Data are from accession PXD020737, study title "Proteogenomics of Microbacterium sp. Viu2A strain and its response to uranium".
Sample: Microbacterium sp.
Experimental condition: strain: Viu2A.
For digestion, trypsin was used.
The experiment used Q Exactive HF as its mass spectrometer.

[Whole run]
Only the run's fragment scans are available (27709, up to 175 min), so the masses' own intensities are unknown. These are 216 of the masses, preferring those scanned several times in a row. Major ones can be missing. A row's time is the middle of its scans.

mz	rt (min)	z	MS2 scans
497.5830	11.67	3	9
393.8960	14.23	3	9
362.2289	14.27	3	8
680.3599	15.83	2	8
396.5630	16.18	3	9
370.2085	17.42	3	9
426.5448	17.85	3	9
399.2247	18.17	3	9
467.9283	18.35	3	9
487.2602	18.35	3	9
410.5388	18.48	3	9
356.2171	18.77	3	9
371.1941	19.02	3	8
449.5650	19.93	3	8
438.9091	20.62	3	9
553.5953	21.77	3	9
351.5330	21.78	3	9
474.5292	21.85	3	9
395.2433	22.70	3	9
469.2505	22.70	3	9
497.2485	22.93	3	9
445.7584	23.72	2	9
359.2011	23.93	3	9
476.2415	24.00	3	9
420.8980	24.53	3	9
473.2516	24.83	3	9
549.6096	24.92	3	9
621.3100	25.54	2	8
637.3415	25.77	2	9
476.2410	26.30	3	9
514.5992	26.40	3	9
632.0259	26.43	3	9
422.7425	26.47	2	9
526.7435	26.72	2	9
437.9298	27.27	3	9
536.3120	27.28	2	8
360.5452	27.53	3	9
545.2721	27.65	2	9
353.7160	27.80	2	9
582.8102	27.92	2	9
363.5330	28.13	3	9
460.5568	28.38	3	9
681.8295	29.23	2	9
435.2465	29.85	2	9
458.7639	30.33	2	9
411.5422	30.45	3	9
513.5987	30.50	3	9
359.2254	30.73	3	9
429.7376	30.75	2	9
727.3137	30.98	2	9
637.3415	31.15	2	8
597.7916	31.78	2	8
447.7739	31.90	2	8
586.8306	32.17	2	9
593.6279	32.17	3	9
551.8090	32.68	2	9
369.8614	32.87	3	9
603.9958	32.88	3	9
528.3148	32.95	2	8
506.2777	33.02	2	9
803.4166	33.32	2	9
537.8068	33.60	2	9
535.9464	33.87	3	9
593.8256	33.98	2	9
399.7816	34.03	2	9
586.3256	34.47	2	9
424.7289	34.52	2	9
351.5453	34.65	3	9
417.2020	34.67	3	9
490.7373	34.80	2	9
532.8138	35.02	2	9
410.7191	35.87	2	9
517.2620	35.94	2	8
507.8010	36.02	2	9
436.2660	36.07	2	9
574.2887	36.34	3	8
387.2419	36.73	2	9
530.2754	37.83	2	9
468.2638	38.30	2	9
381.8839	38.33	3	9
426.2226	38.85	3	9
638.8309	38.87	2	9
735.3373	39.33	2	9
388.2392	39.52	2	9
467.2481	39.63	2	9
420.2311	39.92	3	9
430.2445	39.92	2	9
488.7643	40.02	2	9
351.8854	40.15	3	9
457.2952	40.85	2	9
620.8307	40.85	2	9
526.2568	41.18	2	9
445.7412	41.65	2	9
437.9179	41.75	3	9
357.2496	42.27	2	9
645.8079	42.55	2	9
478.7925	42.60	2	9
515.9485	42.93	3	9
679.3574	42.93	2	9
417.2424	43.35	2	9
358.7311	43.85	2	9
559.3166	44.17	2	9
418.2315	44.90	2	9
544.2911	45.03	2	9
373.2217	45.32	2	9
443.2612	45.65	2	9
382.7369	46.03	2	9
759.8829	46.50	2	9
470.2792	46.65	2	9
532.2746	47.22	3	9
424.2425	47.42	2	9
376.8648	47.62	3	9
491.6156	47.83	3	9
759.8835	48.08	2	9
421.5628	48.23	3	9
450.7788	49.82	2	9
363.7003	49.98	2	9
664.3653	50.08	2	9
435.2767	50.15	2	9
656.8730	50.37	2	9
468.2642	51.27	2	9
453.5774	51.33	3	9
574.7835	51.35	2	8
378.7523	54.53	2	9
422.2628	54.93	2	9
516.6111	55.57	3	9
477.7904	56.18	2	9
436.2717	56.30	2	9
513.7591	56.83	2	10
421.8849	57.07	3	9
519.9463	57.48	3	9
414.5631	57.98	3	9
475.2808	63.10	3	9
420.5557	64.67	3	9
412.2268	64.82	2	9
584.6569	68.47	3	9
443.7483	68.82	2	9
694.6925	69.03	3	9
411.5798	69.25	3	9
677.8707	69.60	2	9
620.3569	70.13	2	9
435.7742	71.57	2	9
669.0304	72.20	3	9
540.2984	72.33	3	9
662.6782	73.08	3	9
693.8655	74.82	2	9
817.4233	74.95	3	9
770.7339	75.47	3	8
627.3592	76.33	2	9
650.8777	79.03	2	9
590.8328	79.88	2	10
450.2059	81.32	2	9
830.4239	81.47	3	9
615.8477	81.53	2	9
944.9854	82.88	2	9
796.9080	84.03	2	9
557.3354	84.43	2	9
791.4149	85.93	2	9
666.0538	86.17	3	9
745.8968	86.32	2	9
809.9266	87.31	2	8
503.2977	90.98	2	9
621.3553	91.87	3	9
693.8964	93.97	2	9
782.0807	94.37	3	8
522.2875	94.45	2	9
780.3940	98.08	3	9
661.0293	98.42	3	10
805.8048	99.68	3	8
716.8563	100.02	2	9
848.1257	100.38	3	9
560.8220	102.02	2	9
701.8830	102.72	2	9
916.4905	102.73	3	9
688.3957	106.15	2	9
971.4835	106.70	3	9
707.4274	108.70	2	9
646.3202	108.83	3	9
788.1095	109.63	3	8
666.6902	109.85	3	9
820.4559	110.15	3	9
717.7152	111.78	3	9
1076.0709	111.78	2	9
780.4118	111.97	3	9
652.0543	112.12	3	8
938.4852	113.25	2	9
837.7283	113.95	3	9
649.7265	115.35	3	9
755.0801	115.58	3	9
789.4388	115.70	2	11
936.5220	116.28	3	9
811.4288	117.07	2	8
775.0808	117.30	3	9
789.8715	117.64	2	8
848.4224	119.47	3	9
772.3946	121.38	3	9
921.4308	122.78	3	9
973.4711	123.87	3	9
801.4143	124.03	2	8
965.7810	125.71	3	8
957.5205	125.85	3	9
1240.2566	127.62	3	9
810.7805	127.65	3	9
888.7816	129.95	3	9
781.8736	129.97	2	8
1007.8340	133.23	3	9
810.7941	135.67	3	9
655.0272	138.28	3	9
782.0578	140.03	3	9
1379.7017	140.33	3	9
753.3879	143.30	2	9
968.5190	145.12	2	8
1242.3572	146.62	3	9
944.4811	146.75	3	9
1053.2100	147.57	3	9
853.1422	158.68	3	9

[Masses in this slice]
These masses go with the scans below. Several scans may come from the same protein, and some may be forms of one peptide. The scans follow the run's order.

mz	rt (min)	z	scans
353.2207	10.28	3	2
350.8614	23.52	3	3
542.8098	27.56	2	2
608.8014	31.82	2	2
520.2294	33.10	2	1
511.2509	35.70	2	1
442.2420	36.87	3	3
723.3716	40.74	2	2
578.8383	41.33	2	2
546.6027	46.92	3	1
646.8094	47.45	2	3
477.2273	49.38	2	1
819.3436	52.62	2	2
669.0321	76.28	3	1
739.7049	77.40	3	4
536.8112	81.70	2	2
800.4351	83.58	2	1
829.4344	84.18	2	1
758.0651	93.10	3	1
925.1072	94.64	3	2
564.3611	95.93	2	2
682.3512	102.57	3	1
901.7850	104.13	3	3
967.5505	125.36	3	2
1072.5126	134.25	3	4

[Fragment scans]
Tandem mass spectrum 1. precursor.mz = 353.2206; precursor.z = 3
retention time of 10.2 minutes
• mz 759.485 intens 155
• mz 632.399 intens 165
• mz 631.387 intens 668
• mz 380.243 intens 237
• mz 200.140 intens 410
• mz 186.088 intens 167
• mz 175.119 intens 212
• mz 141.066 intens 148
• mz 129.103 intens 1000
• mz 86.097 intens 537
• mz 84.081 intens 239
Candidate: ANIKSQIKR, probability 99%
Protein: Small ribosomal subunit protein bS20 (rpsT, A0A4Y4B5S7, Microbacterium maritypicum)
Identified fragments:
* 84.081 = imm. K-NH3
* 86.097 = imm. L/I
* 175.119 = y1
* 186.088 = b2
* 200.140 = y3-NH3++
* 380.243 = y6++
* 631.387 = y5
* 759.485 = y6

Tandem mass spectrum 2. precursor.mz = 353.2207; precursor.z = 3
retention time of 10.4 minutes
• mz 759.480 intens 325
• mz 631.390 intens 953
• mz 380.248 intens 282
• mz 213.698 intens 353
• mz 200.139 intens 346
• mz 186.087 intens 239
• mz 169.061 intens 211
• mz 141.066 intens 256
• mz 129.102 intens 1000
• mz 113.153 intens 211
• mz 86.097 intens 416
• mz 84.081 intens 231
The same precursor as scan 1 and at about the same time. Shared peaks include scan 1's b2, y5, y6 and y6++.
Candidate: ANIKSQIKR, probability 90%
Protein: Small ribosomal subunit protein bS20 (rpsT, A0A4Y4B5S7, Microbacterium maritypicum)
Identified fragments:
* 84.081 = imm. K-NH3
* 86.097 = imm. L/I
* 169.061 = b2-NH3
* 186.087 = b2
* 200.139 = y3-NH3++
* 380.248 = y6++
* 631.390 = y5
* 759.480 = y6

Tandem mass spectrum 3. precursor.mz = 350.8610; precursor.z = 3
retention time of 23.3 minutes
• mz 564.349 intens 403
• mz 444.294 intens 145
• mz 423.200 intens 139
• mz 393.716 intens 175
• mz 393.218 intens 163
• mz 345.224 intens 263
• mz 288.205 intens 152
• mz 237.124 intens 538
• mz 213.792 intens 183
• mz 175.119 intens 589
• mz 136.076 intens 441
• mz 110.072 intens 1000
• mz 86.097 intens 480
Candidate: HAVDPSVVAR, probability 90%
Protein: 5-oxoprolinase/urea amidolyase family protein (F6W70_11615, A0AAD3ZY50, Microbacterium maritypicum)
Identified fragments:
* 110.072 = imm. H
* 175.119 = y1
* 345.224 = y3
* 423.200 = b4
* 444.294 = y4

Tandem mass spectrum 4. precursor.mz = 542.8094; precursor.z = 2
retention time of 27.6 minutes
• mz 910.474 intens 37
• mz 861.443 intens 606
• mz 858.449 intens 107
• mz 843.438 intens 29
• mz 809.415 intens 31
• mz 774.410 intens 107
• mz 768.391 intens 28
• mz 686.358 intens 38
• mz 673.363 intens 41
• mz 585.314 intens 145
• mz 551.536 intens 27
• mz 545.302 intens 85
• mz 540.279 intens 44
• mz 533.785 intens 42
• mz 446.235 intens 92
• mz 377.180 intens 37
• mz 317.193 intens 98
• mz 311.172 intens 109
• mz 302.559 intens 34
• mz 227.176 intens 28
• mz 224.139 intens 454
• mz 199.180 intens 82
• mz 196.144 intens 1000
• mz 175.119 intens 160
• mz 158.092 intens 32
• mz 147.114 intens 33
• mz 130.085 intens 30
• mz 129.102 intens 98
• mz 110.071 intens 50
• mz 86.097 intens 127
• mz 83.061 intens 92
Candidate: ILTATPAGGQR, probability 90%
Protein: DEAD/DEAH box helicase (PWF71_11020, A0AAJ5V6W4, Microbacterium maritypicum)
Identified fragments:
* 86.097 = imm. L/I
* 158.092 = y1-NH3
* 175.119 = y1
* 199.180 = a2
* 227.176 = b2
* 585.314 = y6
* 686.358 = y7
* 858.449 = y9

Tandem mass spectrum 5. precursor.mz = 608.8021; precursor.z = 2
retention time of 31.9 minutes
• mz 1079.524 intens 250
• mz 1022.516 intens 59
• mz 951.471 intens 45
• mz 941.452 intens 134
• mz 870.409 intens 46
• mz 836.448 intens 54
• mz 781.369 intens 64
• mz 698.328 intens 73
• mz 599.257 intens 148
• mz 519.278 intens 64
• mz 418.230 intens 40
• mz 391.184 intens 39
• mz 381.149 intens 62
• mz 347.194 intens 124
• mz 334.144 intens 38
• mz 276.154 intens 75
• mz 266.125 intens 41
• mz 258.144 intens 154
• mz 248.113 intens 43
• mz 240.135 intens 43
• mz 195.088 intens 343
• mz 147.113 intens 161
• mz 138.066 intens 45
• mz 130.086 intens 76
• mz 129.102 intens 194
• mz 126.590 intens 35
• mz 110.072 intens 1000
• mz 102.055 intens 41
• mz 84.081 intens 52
Candidate: HGADFAVTAAEK, probability 99%
Protein: UDP-N-acetylmuramyl-tripeptide synthetase (murE, A0AAD3ZZK8, Microbacterium maritypicum)
Identified fragments:
* 84.081 = imm. K-NH3
* 102.055 = imm. E
* 110.072 = imm. H
* 129.102 = y1-H2O
* 130.086 = y1-NH3
* 147.113 = y1
* 195.088 = b2
* 248.113 = b3-H2O
* 258.144 = y2-H2O
* 266.125 = b3
* 276.154 = y2
* 347.194 = y3
* 381.149 = b4
* 391.184 = b8-H2O++
* 418.230 = y4
* 519.278 = y5
* 599.257 = b6
* 698.328 = b7
* 781.369 = b8-H2O
* 836.448 = y8
* 870.409 = b9
* 941.452 = b10
* 951.471 = y9
* 1022.516 = y10
* 1079.524 = y11

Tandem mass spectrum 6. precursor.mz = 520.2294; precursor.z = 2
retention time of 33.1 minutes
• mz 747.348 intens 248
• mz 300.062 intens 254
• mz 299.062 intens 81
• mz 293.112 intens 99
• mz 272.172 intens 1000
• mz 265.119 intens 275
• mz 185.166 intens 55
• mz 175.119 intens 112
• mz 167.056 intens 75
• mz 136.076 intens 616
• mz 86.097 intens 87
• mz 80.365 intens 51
Candidate: YESLC[Carbamidomethyl]DPR, probability 90%
Protein: Phospho-2-dehydro-3-deoxyheptonate aldolase (F6W70_10415, A0A4Y4B7J5, Microbacterium maritypicum)
Identified fragments:
* 86.097 = imm. L/I
* 136.076 = imm. Y
* 175.119 = y1
* 265.119 = a2
* 272.172 = y2
* 293.112 = b2
* 747.348 = y6

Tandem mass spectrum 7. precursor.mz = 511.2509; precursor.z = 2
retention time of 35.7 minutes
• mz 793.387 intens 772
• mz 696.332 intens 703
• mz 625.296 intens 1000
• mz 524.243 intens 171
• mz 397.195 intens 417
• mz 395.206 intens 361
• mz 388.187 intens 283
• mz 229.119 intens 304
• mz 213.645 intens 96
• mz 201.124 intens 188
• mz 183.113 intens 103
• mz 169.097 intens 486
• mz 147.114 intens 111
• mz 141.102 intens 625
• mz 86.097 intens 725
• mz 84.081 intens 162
Candidate: LDPATEYGR, probability 99%
Protein: tRNA (guanine-N(7)-)-methyltransferase (trmB, A0AAD3X485, Microbacterium maritypicum)
Identified fragments:
* 86.097 = imm. L/I
* 141.102 = PA-CO internal
* 169.097 = PA internal
* 201.124 = a2
* 229.119 = b2
* 388.187 = y7-H2O++
* 395.206 = y3
* 397.195 = y7++
* 524.243 = y4
* 625.296 = y5
* 696.332 = y6
* 793.387 = y7

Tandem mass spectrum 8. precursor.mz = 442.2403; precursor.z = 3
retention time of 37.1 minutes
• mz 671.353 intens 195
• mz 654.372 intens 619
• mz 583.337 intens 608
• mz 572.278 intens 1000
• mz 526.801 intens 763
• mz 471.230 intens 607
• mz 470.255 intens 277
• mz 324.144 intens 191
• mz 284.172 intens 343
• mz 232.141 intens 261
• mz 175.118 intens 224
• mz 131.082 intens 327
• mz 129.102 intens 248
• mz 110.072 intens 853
Candidate: AGRADTVALWHK, probability 99%
Protein: 2-methylcitrate dehydratase (PWF71_15145, A0AAJ5VAD7, Microbacterium maritypicum)
Identified fragments:
* 110.072 = imm. H
* 129.102 = y1-H2O
* 284.172 = y2
* 324.144 = WH internal
* 470.255 = y3
* 471.230 = b5
* 572.278 = b6
* 583.337 = y4
* 654.372 = y5
* 671.353 = b7

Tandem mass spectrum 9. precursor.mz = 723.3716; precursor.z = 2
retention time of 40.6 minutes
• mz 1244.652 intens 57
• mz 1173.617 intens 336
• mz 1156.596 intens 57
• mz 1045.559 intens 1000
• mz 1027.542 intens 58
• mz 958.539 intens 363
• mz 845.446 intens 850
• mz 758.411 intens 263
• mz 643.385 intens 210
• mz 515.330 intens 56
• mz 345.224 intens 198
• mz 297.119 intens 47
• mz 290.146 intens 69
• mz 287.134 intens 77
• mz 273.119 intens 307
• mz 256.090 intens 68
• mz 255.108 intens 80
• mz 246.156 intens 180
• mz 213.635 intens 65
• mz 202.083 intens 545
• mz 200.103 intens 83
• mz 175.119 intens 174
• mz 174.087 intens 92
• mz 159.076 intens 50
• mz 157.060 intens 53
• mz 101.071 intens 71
Candidate: NSAQSLSDQAVVAR, probability 99%
Protein: Peptidoglycan DD-metalloendopeptidase family protein (NMQ05_02825, A0ACD4B860, Microbacterium maritypicum)
Identified fragments:
* 101.071 = imm. Q
* 159.076 = SA internal
* 174.087 = a2
* 175.119 = y1
* 200.103 = AQ internal
* 202.083 = b2
* 246.156 = y2
* 255.108 = b3-H2O
* 256.090 = b3-NH3
* 273.119 = b3
* 287.134 = SAQ internal
* 345.224 = y3
* 515.330 = y5
* 643.385 = y6
* 758.411 = y7
* 845.446 = y8
* 958.539 = y9
* 1027.542 = y10-H2O
* 1045.559 = y10
* 1156.596 = y11-NH3
* 1173.617 = y11
* 1244.652 = y12

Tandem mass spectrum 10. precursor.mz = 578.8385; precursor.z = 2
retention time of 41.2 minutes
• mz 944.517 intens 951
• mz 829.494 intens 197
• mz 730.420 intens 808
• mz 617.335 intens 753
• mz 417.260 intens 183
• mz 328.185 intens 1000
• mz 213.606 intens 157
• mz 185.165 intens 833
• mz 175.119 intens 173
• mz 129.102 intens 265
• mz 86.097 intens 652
Candidate: VLDVLAEKNR, probability 99%
Protein: 50S ribosomal protein L24 (rplX, A0ACD4B493, Microbacterium maritypicum)
Identified fragments:
* 86.097 = imm. L/I
* 175.119 = y1
* 185.165 = a2
* 328.185 = b3
* 417.260 = y3
* 617.335 = y5
* 730.420 = y6
* 829.494 = y7
* 944.517 = y8

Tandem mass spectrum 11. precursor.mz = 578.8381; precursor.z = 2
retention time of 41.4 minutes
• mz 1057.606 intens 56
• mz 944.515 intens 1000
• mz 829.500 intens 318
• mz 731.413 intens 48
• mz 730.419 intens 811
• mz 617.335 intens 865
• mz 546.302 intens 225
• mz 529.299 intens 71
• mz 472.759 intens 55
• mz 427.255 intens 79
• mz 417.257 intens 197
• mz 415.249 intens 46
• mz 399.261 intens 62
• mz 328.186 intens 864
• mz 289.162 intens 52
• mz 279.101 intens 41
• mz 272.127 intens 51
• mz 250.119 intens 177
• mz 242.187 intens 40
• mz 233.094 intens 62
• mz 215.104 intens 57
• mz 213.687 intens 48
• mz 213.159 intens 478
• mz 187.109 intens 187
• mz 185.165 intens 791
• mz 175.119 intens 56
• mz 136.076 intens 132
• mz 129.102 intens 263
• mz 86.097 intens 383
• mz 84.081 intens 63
The same precursor as scan 10 and at about the same time. Shared peaks include that scan's b3, y1, y3, y5, y6 and y8.
Candidate: VLDVLAEKNR, probability 99%
Protein: 50S ribosomal protein L24 (rplX, A0ACD4B493, Microbacterium maritypicum)
Identified fragments:
* 84.081 = imm. K-NH3
* 86.097 = imm. L/I
* 175.119 = y1
* 185.165 = a2
* 187.109 = DV-CO internal
* 213.159 = b2
* 215.104 = DV internal
* 289.162 = y2
* 328.186 = b3
* 399.261 = a4
* 415.249 = y7++
* 417.257 = y3
* 427.255 = b4
* 472.759 = y8++
* 529.299 = y9++
* 546.302 = y4
* 617.335 = y5
* 730.419 = y6
* 944.515 = y8
* 1057.606 = y9

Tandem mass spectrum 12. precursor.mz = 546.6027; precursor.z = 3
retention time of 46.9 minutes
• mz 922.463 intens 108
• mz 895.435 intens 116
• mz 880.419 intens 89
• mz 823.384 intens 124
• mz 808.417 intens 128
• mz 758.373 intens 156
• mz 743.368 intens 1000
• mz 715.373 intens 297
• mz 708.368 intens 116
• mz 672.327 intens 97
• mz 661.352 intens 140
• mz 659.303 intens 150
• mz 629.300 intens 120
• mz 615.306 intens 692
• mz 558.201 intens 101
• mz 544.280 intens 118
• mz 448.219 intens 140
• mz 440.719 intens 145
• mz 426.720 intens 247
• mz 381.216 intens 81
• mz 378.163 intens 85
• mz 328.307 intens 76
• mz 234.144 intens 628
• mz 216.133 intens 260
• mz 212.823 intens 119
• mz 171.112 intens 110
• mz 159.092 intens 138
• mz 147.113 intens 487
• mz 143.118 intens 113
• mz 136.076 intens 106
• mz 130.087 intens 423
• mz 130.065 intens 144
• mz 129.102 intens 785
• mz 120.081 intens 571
Candidate: TRELDGAHVDYFSK, probability 99%
Protein: Phospho-2-dehydro-3-deoxyheptonate aldolase (F6W70_10415, A0A4Y4B7J5, Microbacterium maritypicum)
Identified fragments:
* 120.081 = imm. F
* 129.102 = y1-H2O
* 130.087 = y1-NH3
* 136.076 = imm. Y
* 147.113 = y1
* 216.133 = y2-H2O
* 234.144 = y2
* 378.163 = VDY internal
* 381.216 = y3
* 440.719 = b8++
* 448.219 = y7++
* 544.280 = y4
* 615.306 = b5
* 629.300 = b11++
* 659.303 = y5
* 672.327 = b6
* 715.373 = a7
* 743.368 = b7
* 758.373 = y6
* 880.419 = b8
* 895.435 = y7

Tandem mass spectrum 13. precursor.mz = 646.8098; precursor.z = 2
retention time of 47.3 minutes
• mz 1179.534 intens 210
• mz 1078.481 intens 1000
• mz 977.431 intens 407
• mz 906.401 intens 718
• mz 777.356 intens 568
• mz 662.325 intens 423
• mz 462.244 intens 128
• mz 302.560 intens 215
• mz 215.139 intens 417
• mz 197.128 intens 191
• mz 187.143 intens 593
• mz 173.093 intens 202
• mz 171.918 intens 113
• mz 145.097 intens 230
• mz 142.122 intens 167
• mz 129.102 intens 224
Candidate: ITTAEDAEWTR, probability 99%
Protein: 2-methylcitrate dehydratase (PWF71_15145, A0AAJ5VAD7, Microbacterium maritypicum)
Identified fragments:
* 145.097 = TA-CO internal
* 173.093 = TA internal
* 187.143 = a2
* 197.128 = b2-H2O
* 215.139 = b2
* 462.244 = y3
* 662.325 = y5
* 777.356 = y6
* 906.401 = y7
* 977.431 = y8
* 1078.481 = y9
* 1179.534 = y10

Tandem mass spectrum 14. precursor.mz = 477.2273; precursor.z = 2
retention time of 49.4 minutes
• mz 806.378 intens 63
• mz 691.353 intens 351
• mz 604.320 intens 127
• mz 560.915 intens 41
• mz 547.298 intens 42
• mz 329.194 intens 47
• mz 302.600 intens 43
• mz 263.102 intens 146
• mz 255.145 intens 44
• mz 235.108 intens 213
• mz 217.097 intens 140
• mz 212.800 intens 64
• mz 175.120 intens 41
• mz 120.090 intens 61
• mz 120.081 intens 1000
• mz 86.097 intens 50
Candidate: FDSGAFGPR, probability 99%
Protein: DUF3071 domain-containing protein (F6W70_08880, A0AAD3X8H6, Microbacterium maritypicum)
Identified fragments:
* 120.081 = imm. F
* 175.120 = y1
* 235.108 = a2
* 255.145 = y2-NH3
* 263.102 = b2
* 329.194 = y3
* 547.298 = y5
* 604.320 = y6
* 691.353 = y7
* 806.378 = y8

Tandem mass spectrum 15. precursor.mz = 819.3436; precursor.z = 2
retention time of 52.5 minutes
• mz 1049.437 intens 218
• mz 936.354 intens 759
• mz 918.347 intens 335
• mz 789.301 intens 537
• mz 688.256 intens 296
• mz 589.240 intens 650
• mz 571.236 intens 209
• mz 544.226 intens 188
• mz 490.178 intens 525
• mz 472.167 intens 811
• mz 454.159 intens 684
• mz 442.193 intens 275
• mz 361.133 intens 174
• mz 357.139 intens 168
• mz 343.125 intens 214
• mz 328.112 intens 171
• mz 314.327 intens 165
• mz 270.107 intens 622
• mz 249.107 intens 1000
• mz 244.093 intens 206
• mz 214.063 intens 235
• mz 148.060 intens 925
Candidate: ESASDVIGGGGTDQDTE, probability 90%
Protein: ATP-dependent Clp protease proteolytic subunit (NMQ05_07515, A0ACD4B9Y4, Microbacterium maritypicum)
Identified fragments:
* 148.060 = y1
* 244.093 = DQ internal
* 249.107 = y2
* 270.107 = b3-H2O
* 357.139 = b4-H2O
* 361.133 = SASD internal
* 472.167 = b5-H2O
* 490.178 = b5
* 571.236 = b6-H2O
* 589.240 = b6
* 918.347 = y10-H2O
* 936.354 = y10
* 1049.437 = y11

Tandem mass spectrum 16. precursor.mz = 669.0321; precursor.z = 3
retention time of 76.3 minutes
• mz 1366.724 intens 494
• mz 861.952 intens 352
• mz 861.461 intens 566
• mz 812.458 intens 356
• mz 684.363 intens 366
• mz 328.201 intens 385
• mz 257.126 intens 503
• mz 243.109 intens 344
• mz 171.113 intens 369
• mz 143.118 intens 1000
Candidate: LGIGGAAVPAAADELAERRPA, probability 60%
Protein: Protein RecA (recA, A0A4Y4BCG1, Microbacterium maritypicum), if the peptide is right
Identified fragments:
* 143.118 = a2
* 171.113 = b2
* 257.126 = GGAA internal
* 812.458 = y7
* 861.461 = y18++
* 1366.724 = y13

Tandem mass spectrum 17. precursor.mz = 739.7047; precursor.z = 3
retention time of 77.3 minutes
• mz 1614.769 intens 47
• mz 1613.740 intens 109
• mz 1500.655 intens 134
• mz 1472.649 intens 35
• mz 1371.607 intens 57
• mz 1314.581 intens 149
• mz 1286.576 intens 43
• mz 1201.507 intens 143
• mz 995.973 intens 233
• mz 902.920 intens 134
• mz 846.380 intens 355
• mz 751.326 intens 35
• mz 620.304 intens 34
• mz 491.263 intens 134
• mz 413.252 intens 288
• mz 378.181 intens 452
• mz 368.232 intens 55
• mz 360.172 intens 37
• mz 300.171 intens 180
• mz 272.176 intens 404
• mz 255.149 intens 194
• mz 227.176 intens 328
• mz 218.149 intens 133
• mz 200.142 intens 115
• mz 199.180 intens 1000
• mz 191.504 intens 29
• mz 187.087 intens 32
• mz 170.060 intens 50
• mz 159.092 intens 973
Candidate: IIWLGSEVRDENANEIC[Carbamidomethyl]AK, probability 90%
Protein: ATP-dependent Clp protease proteolytic subunit (NMQ05_07515, A0ACD4B9Y4, Microbacterium maritypicum)
Identified fragments:
* 159.092 = imm. W
* 199.180 = a2
* 218.149 = y2
* 227.176 = b2
* 272.176 = IW-CO internal
* 300.171 = IW internal
* 378.181 = y3
* 413.252 = b3
* 491.263 = y4
* 620.304 = y5
* 846.380 = y15++
* 902.920 = y16++
* 995.973 = y17++

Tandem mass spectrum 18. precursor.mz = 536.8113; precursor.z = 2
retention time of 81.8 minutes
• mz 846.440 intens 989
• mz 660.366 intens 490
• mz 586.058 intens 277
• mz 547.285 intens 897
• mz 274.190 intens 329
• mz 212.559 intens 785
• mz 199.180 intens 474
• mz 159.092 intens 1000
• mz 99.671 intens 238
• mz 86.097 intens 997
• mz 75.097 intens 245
Candidate: IIWLGSEVR, probability 99%
Protein: ATP-dependent Clp protease proteolytic subunit (NMQ05_07515, A0ACD4B9Y4, Microbacterium maritypicum)
Identified fragments:
* 86.097 = imm. L/I
* 159.092 = imm. W
* 199.180 = a2
* 274.190 = y2
* 547.285 = y5
* 660.366 = y6
* 846.440 = y7

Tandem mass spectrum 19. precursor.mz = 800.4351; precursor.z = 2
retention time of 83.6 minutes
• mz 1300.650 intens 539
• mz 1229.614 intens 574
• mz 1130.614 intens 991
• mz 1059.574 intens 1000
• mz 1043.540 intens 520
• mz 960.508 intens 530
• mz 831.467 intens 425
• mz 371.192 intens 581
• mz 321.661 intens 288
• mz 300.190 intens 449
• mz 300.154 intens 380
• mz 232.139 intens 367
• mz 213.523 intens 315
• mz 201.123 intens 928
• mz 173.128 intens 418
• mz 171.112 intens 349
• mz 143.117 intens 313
Candidate: AVEAVAVEVSAQALSR, probability 90%
Protein: UDP-N-acetylmuramyl-tripeptide synthetase (murE, A0AAD3ZZK8, Microbacterium maritypicum)
Identified fragments:
* 143.117 = a2
* 171.112 = b2
* 300.154 = b3
* 371.192 = b4
* 831.467 = y8
* 960.508 = y9
* 1059.574 = y10
* 1130.614 = y11
Probable co-eluting peptide: SLVADAGAEQLLAEGR, charge 2, m/z 800.42; its peaks: b2 201.123, y2 232.139, b3 300.190, y10 1043.540, y12 1229.614, y13 1300.650

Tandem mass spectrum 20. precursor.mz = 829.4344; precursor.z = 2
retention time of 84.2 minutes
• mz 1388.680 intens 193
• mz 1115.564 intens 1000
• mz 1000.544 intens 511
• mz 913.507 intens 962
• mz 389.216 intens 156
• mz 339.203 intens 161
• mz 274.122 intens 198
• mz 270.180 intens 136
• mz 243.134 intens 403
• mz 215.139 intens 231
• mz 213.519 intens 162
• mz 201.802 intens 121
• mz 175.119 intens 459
Candidate: GVIC[Carbamidomethyl]LDSPSGAIVVDR, probability 90%
Protein: UDP-N-acetylmuramyl-tripeptide synthetase (murE, A0AAD3ZZK8, Microbacterium maritypicum)
Identified fragments:
* 175.119 = y1
* 270.180 = b3
* 274.122 = IC[Carbamidomethyl] internal
* 389.216 = y3
* 913.507 = y9
* 1000.544 = y10
* 1115.564 = y11
* 1388.680 = y13

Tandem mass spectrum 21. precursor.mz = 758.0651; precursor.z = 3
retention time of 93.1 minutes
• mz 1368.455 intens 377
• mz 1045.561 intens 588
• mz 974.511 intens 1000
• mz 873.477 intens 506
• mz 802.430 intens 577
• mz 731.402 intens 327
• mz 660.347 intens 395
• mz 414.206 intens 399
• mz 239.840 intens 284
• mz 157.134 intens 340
Candidate: ARADKGTDAIDLATAAAAEAIEK, probability 90%
Protein: Beta-ketoacyl-[acyl-carrier-protein] synthase III (F6W70_09190, A0A4Y4B9M6, Microbacterium maritypicum)
Identified fragments:
* 414.206 = b4
* 660.347 = y6
* 731.402 = y7
* 802.430 = y8
* 873.477 = y9
* 974.511 = y10
* 1045.561 = y11

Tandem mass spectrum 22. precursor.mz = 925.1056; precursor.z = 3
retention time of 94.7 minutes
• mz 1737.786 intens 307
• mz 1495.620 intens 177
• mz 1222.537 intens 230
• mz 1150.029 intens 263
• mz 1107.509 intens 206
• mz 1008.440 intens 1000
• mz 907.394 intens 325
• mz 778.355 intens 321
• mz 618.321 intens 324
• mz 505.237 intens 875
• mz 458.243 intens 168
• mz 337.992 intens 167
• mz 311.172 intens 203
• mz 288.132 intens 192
Candidate: AVGTFPGGIHVELTGDDVTEC[Carbamidomethyl]LGGSER, probability 90%
Protein: Phospho-2-dehydro-3-deoxyheptonate aldolase (F6W70_10415, A0A4Y4B7J5, Microbacterium maritypicum)
Identified fragments:
* 311.172 = b4-H2O
* 458.243 = b5-H2O
* 505.237 = y5
* 618.321 = y6
* 778.355 = y7
* 907.394 = y8
* 1008.440 = y9
* 1107.509 = y10
* 1222.537 = y11
* 1495.620 = y14

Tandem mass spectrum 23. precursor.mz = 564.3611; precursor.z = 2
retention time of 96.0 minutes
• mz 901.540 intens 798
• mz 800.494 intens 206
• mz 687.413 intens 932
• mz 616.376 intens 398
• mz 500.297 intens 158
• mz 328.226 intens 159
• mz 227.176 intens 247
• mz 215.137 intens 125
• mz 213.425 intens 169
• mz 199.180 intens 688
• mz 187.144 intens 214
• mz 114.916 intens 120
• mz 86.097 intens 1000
Candidate: ILTIASIIQR, probability 90%
Protein: Endolytic murein transglycosylase (mltG, A0AAD3X4Y1, Microbacterium maritypicum)
Identified fragments:
* 86.097 = imm. L/I
* 187.144 = LT-CO internal
* 199.180 = a2
* 215.137 = LT internal
* 227.176 = b2
* 328.226 = b3
* 616.376 = y5
* 687.413 = y6
* 800.494 = y7
* 901.540 = y8

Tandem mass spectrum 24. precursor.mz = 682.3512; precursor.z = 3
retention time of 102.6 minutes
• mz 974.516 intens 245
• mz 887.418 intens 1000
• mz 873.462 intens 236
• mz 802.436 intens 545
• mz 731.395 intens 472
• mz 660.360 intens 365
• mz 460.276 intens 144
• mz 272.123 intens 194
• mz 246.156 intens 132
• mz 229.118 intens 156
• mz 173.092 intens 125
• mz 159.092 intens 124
Compared with scan 21, this peptide measures about 227.14 Da lighter. Recurring here: scan 21's y6, y7, y8, y9 and y10.
Candidate: ADKGTDAIDLATAAAAEAIEK, probability 90%
Protein: Beta-ketoacyl-[acyl-carrier-protein] synthase III (F6W70_09190, A0A4Y4B9M6, Microbacterium maritypicum)
Identified fragments:
* 173.092 = AT internal
* 229.118 = ID internal
* 272.123 = AAE internal
* 460.276 = y4
* 660.360 = y6
* 731.395 = y7
* 802.436 = y8
* 873.462 = y9
* 887.418 = b9
* 974.516 = y10

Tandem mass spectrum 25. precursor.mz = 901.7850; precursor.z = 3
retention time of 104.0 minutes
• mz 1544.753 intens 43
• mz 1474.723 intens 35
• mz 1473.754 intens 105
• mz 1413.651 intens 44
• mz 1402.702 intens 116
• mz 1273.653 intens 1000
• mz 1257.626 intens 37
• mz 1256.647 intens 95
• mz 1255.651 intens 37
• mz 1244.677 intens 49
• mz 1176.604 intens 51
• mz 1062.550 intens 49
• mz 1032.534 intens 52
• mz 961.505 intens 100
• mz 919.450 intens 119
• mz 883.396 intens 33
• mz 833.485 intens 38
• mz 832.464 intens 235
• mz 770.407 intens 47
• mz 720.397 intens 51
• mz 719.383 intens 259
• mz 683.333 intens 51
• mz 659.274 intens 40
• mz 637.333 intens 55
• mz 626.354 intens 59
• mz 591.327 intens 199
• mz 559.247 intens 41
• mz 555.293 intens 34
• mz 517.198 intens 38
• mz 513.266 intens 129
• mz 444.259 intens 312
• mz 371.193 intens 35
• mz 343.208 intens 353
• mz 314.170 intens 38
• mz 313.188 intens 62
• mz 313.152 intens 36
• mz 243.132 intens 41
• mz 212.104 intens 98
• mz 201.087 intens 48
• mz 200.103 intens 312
Candidate: no confident match

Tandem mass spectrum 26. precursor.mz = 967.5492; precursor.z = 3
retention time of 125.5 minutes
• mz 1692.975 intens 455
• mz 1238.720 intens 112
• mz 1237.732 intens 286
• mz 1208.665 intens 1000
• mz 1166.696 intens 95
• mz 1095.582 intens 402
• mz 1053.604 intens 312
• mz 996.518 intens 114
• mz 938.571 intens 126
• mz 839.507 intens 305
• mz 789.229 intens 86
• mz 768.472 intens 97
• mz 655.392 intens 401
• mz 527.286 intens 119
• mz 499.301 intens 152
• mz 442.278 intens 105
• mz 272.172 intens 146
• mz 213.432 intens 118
Candidate: LGSDERAPVAVIPTGSIALDVALGVGGLPR, probability 90%
Protein: Protein RecA (recA, A0A4Y4BCG1, Microbacterium maritypicum)
Identified fragments:
* 272.172 = y2
* 442.278 = y4
* 499.301 = y5
* 527.286 = PTGSIA internal
* 655.392 = y7
* 768.472 = y8
* 839.507 = y9
* 938.571 = y10
* 996.518 = b10
* 1053.604 = y11
* 1095.582 = b11
* 1166.696 = y12
* 1208.665 = b12
* 1237.732 = y13
* 1692.975 = y18

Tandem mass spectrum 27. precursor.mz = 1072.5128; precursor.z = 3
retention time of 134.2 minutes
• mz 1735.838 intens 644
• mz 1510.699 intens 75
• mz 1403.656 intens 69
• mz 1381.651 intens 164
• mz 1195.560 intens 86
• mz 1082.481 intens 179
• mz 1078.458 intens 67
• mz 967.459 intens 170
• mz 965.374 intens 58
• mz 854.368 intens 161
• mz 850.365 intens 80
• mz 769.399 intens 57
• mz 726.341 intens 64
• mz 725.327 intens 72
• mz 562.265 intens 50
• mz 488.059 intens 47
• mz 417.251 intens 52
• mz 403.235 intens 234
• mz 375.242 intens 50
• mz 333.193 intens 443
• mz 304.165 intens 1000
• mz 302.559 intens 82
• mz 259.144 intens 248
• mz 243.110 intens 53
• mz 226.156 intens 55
Candidate: GFVVLDSYNQELDPKEWLDIEYNDWK, probability 90%
Protein: Uncharacterized protein (F6W70_09220, A0A4Y4B7N7, Microbacterium maritypicum)
Identified fragments:
* 226.156 = PK internal
* 243.110 = NQ internal
* 304.165 = b3
* 333.193 = y2
* 375.242 = a4
* 403.235 = b4
* 562.265 = y4
* 725.327 = y5
* 854.368 = y6
* 967.459 = y7
* 1082.481 = y8
* 1195.560 = y9
* 1381.651 = y10
* 1510.699 = y11
* 1735.838 = y13

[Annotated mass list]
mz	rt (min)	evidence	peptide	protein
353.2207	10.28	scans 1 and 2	ANIKSQIKR	rpsT
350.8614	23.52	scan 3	HAVDPSVVAR	5-oxoprolinase/urea amidolyase family protein (A0AAD3ZY50)
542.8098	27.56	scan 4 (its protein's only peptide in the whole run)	ILTATPAGGQR	DEAD/DEAH box helicase (A0AAJ5V6W4) (rests on one peptide)
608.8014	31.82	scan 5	HGADFAVTAAEK	murE
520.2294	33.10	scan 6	YESLC[Carbamidomethyl]DPR	Phospho-2-dehydro-3-deoxyheptonate aldolase (A0A4Y4B7J5)
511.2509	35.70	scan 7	LDPATEYGR	trmB
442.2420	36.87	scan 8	AGRADTVALWHK	2-methylcitrate dehydratase (A0AAJ5VAD7)
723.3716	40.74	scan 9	NSAQSLSDQAVVAR	Peptidoglycan DD-metalloendopeptidase family protein (A0ACD4B860)
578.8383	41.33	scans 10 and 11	VLDVLAEKNR	rplX
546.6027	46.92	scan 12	TRELDGAHVDYFSK	Phospho-2-dehydro-3-deoxyheptonate aldolase (A0A4Y4B7J5)
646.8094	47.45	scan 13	ITTAEDAEWTR	2-methylcitrate dehydratase (A0AAJ5VAD7)
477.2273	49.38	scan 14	FDSGAFGPR	DUF3071 domain-containing protein (A0AAD3X8H6)
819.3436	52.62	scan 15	ESASDVIGGGGTDQDTE	ATP-dependent Clp protease proteolytic subunit (A0ACD4B9Y4)
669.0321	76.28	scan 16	LGIGGAAVPAAADELAERRPA (uncertain)	recA, if the peptide is right
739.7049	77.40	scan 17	IIWLGSEVRDENANEIC[Carbamidomethyl]AK	ATP-dependent Clp protease proteolytic subunit (A0ACD4B9Y4)
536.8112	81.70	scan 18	IIWLGSEVR	ATP-dependent Clp protease proteolytic subunit (A0ACD4B9Y4)
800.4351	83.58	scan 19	AVEAVAVEVSAQALSR	murE
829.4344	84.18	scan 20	GVIC[Carbamidomethyl]LDSPSGAIVVDR	murE
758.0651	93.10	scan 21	ARADKGTDAIDLATAAAAEAIEK	Beta-ketoacyl-[acyl-carrier-protein] synthase III (A0A4Y4B9M6)
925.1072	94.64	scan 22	AVGTFPGGIHVELTGDDVTEC[Carbamidomethyl]LGGSER	Phospho-2-dehydro-3-deoxyheptonate aldolase (A0A4Y4B7J5)
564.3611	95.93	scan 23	ILTIASIIQR	mltG
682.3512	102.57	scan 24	ADKGTDAIDLATAAAAEAIEK	Beta-ketoacyl-[acyl-carrier-protein] synthase III (A0A4Y4B9M6)
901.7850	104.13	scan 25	unlabelled	-
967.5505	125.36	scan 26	LGSDERAPVAVIPTGSIALDVALGVGGLPR	recA
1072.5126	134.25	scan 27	GFVVLDSYNQELDPKEWLDIEYNDWK	Uncharacterized protein (A0A4Y4B7N7)

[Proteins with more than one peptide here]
- Scans 5, 19 and 20: 3 peptides of UDP-N-acetylmuramyl-tripeptide synthetase (murE, A0AAD3ZZK8, Microbacterium maritypicum). These scans cover residues 57-68, 184-199 and 245-260 of its 529 residues.
- Scans 6, 12 and 22: 3 peptides of Phospho-2-dehydro-3-deoxyheptonate aldolase (F6W70_10415, A0A4Y4B7J5, Microbacterium maritypicum). These scans cover residues 268-281, 383-409 and 419-426 of its 446 residues.
- Scans 8 and 13: 2 peptides of 2-methylcitrate dehydratase (PWF71_15145, A0AAJ5VAD7, Microbacterium maritypicum). These scans cover residues 381-403 of its 508 residues.
- Scans 15, 17 and 18: 3 peptides of ATP-dependent Clp protease proteolytic subunit (NMQ05_07515, A0ACD4B9Y4, Microbacterium maritypicum). These scans cover residues 20-38 and 182-198 of its 198 residues.
- Scans 21 and 24: 2 peptides of Beta-ketoacyl-[acyl-carrier-protein] synthase III (F6W70_09190, A0A4Y4B9M6, Microbacterium maritypicum). These scans cover residues 54-76 of its 333 residues.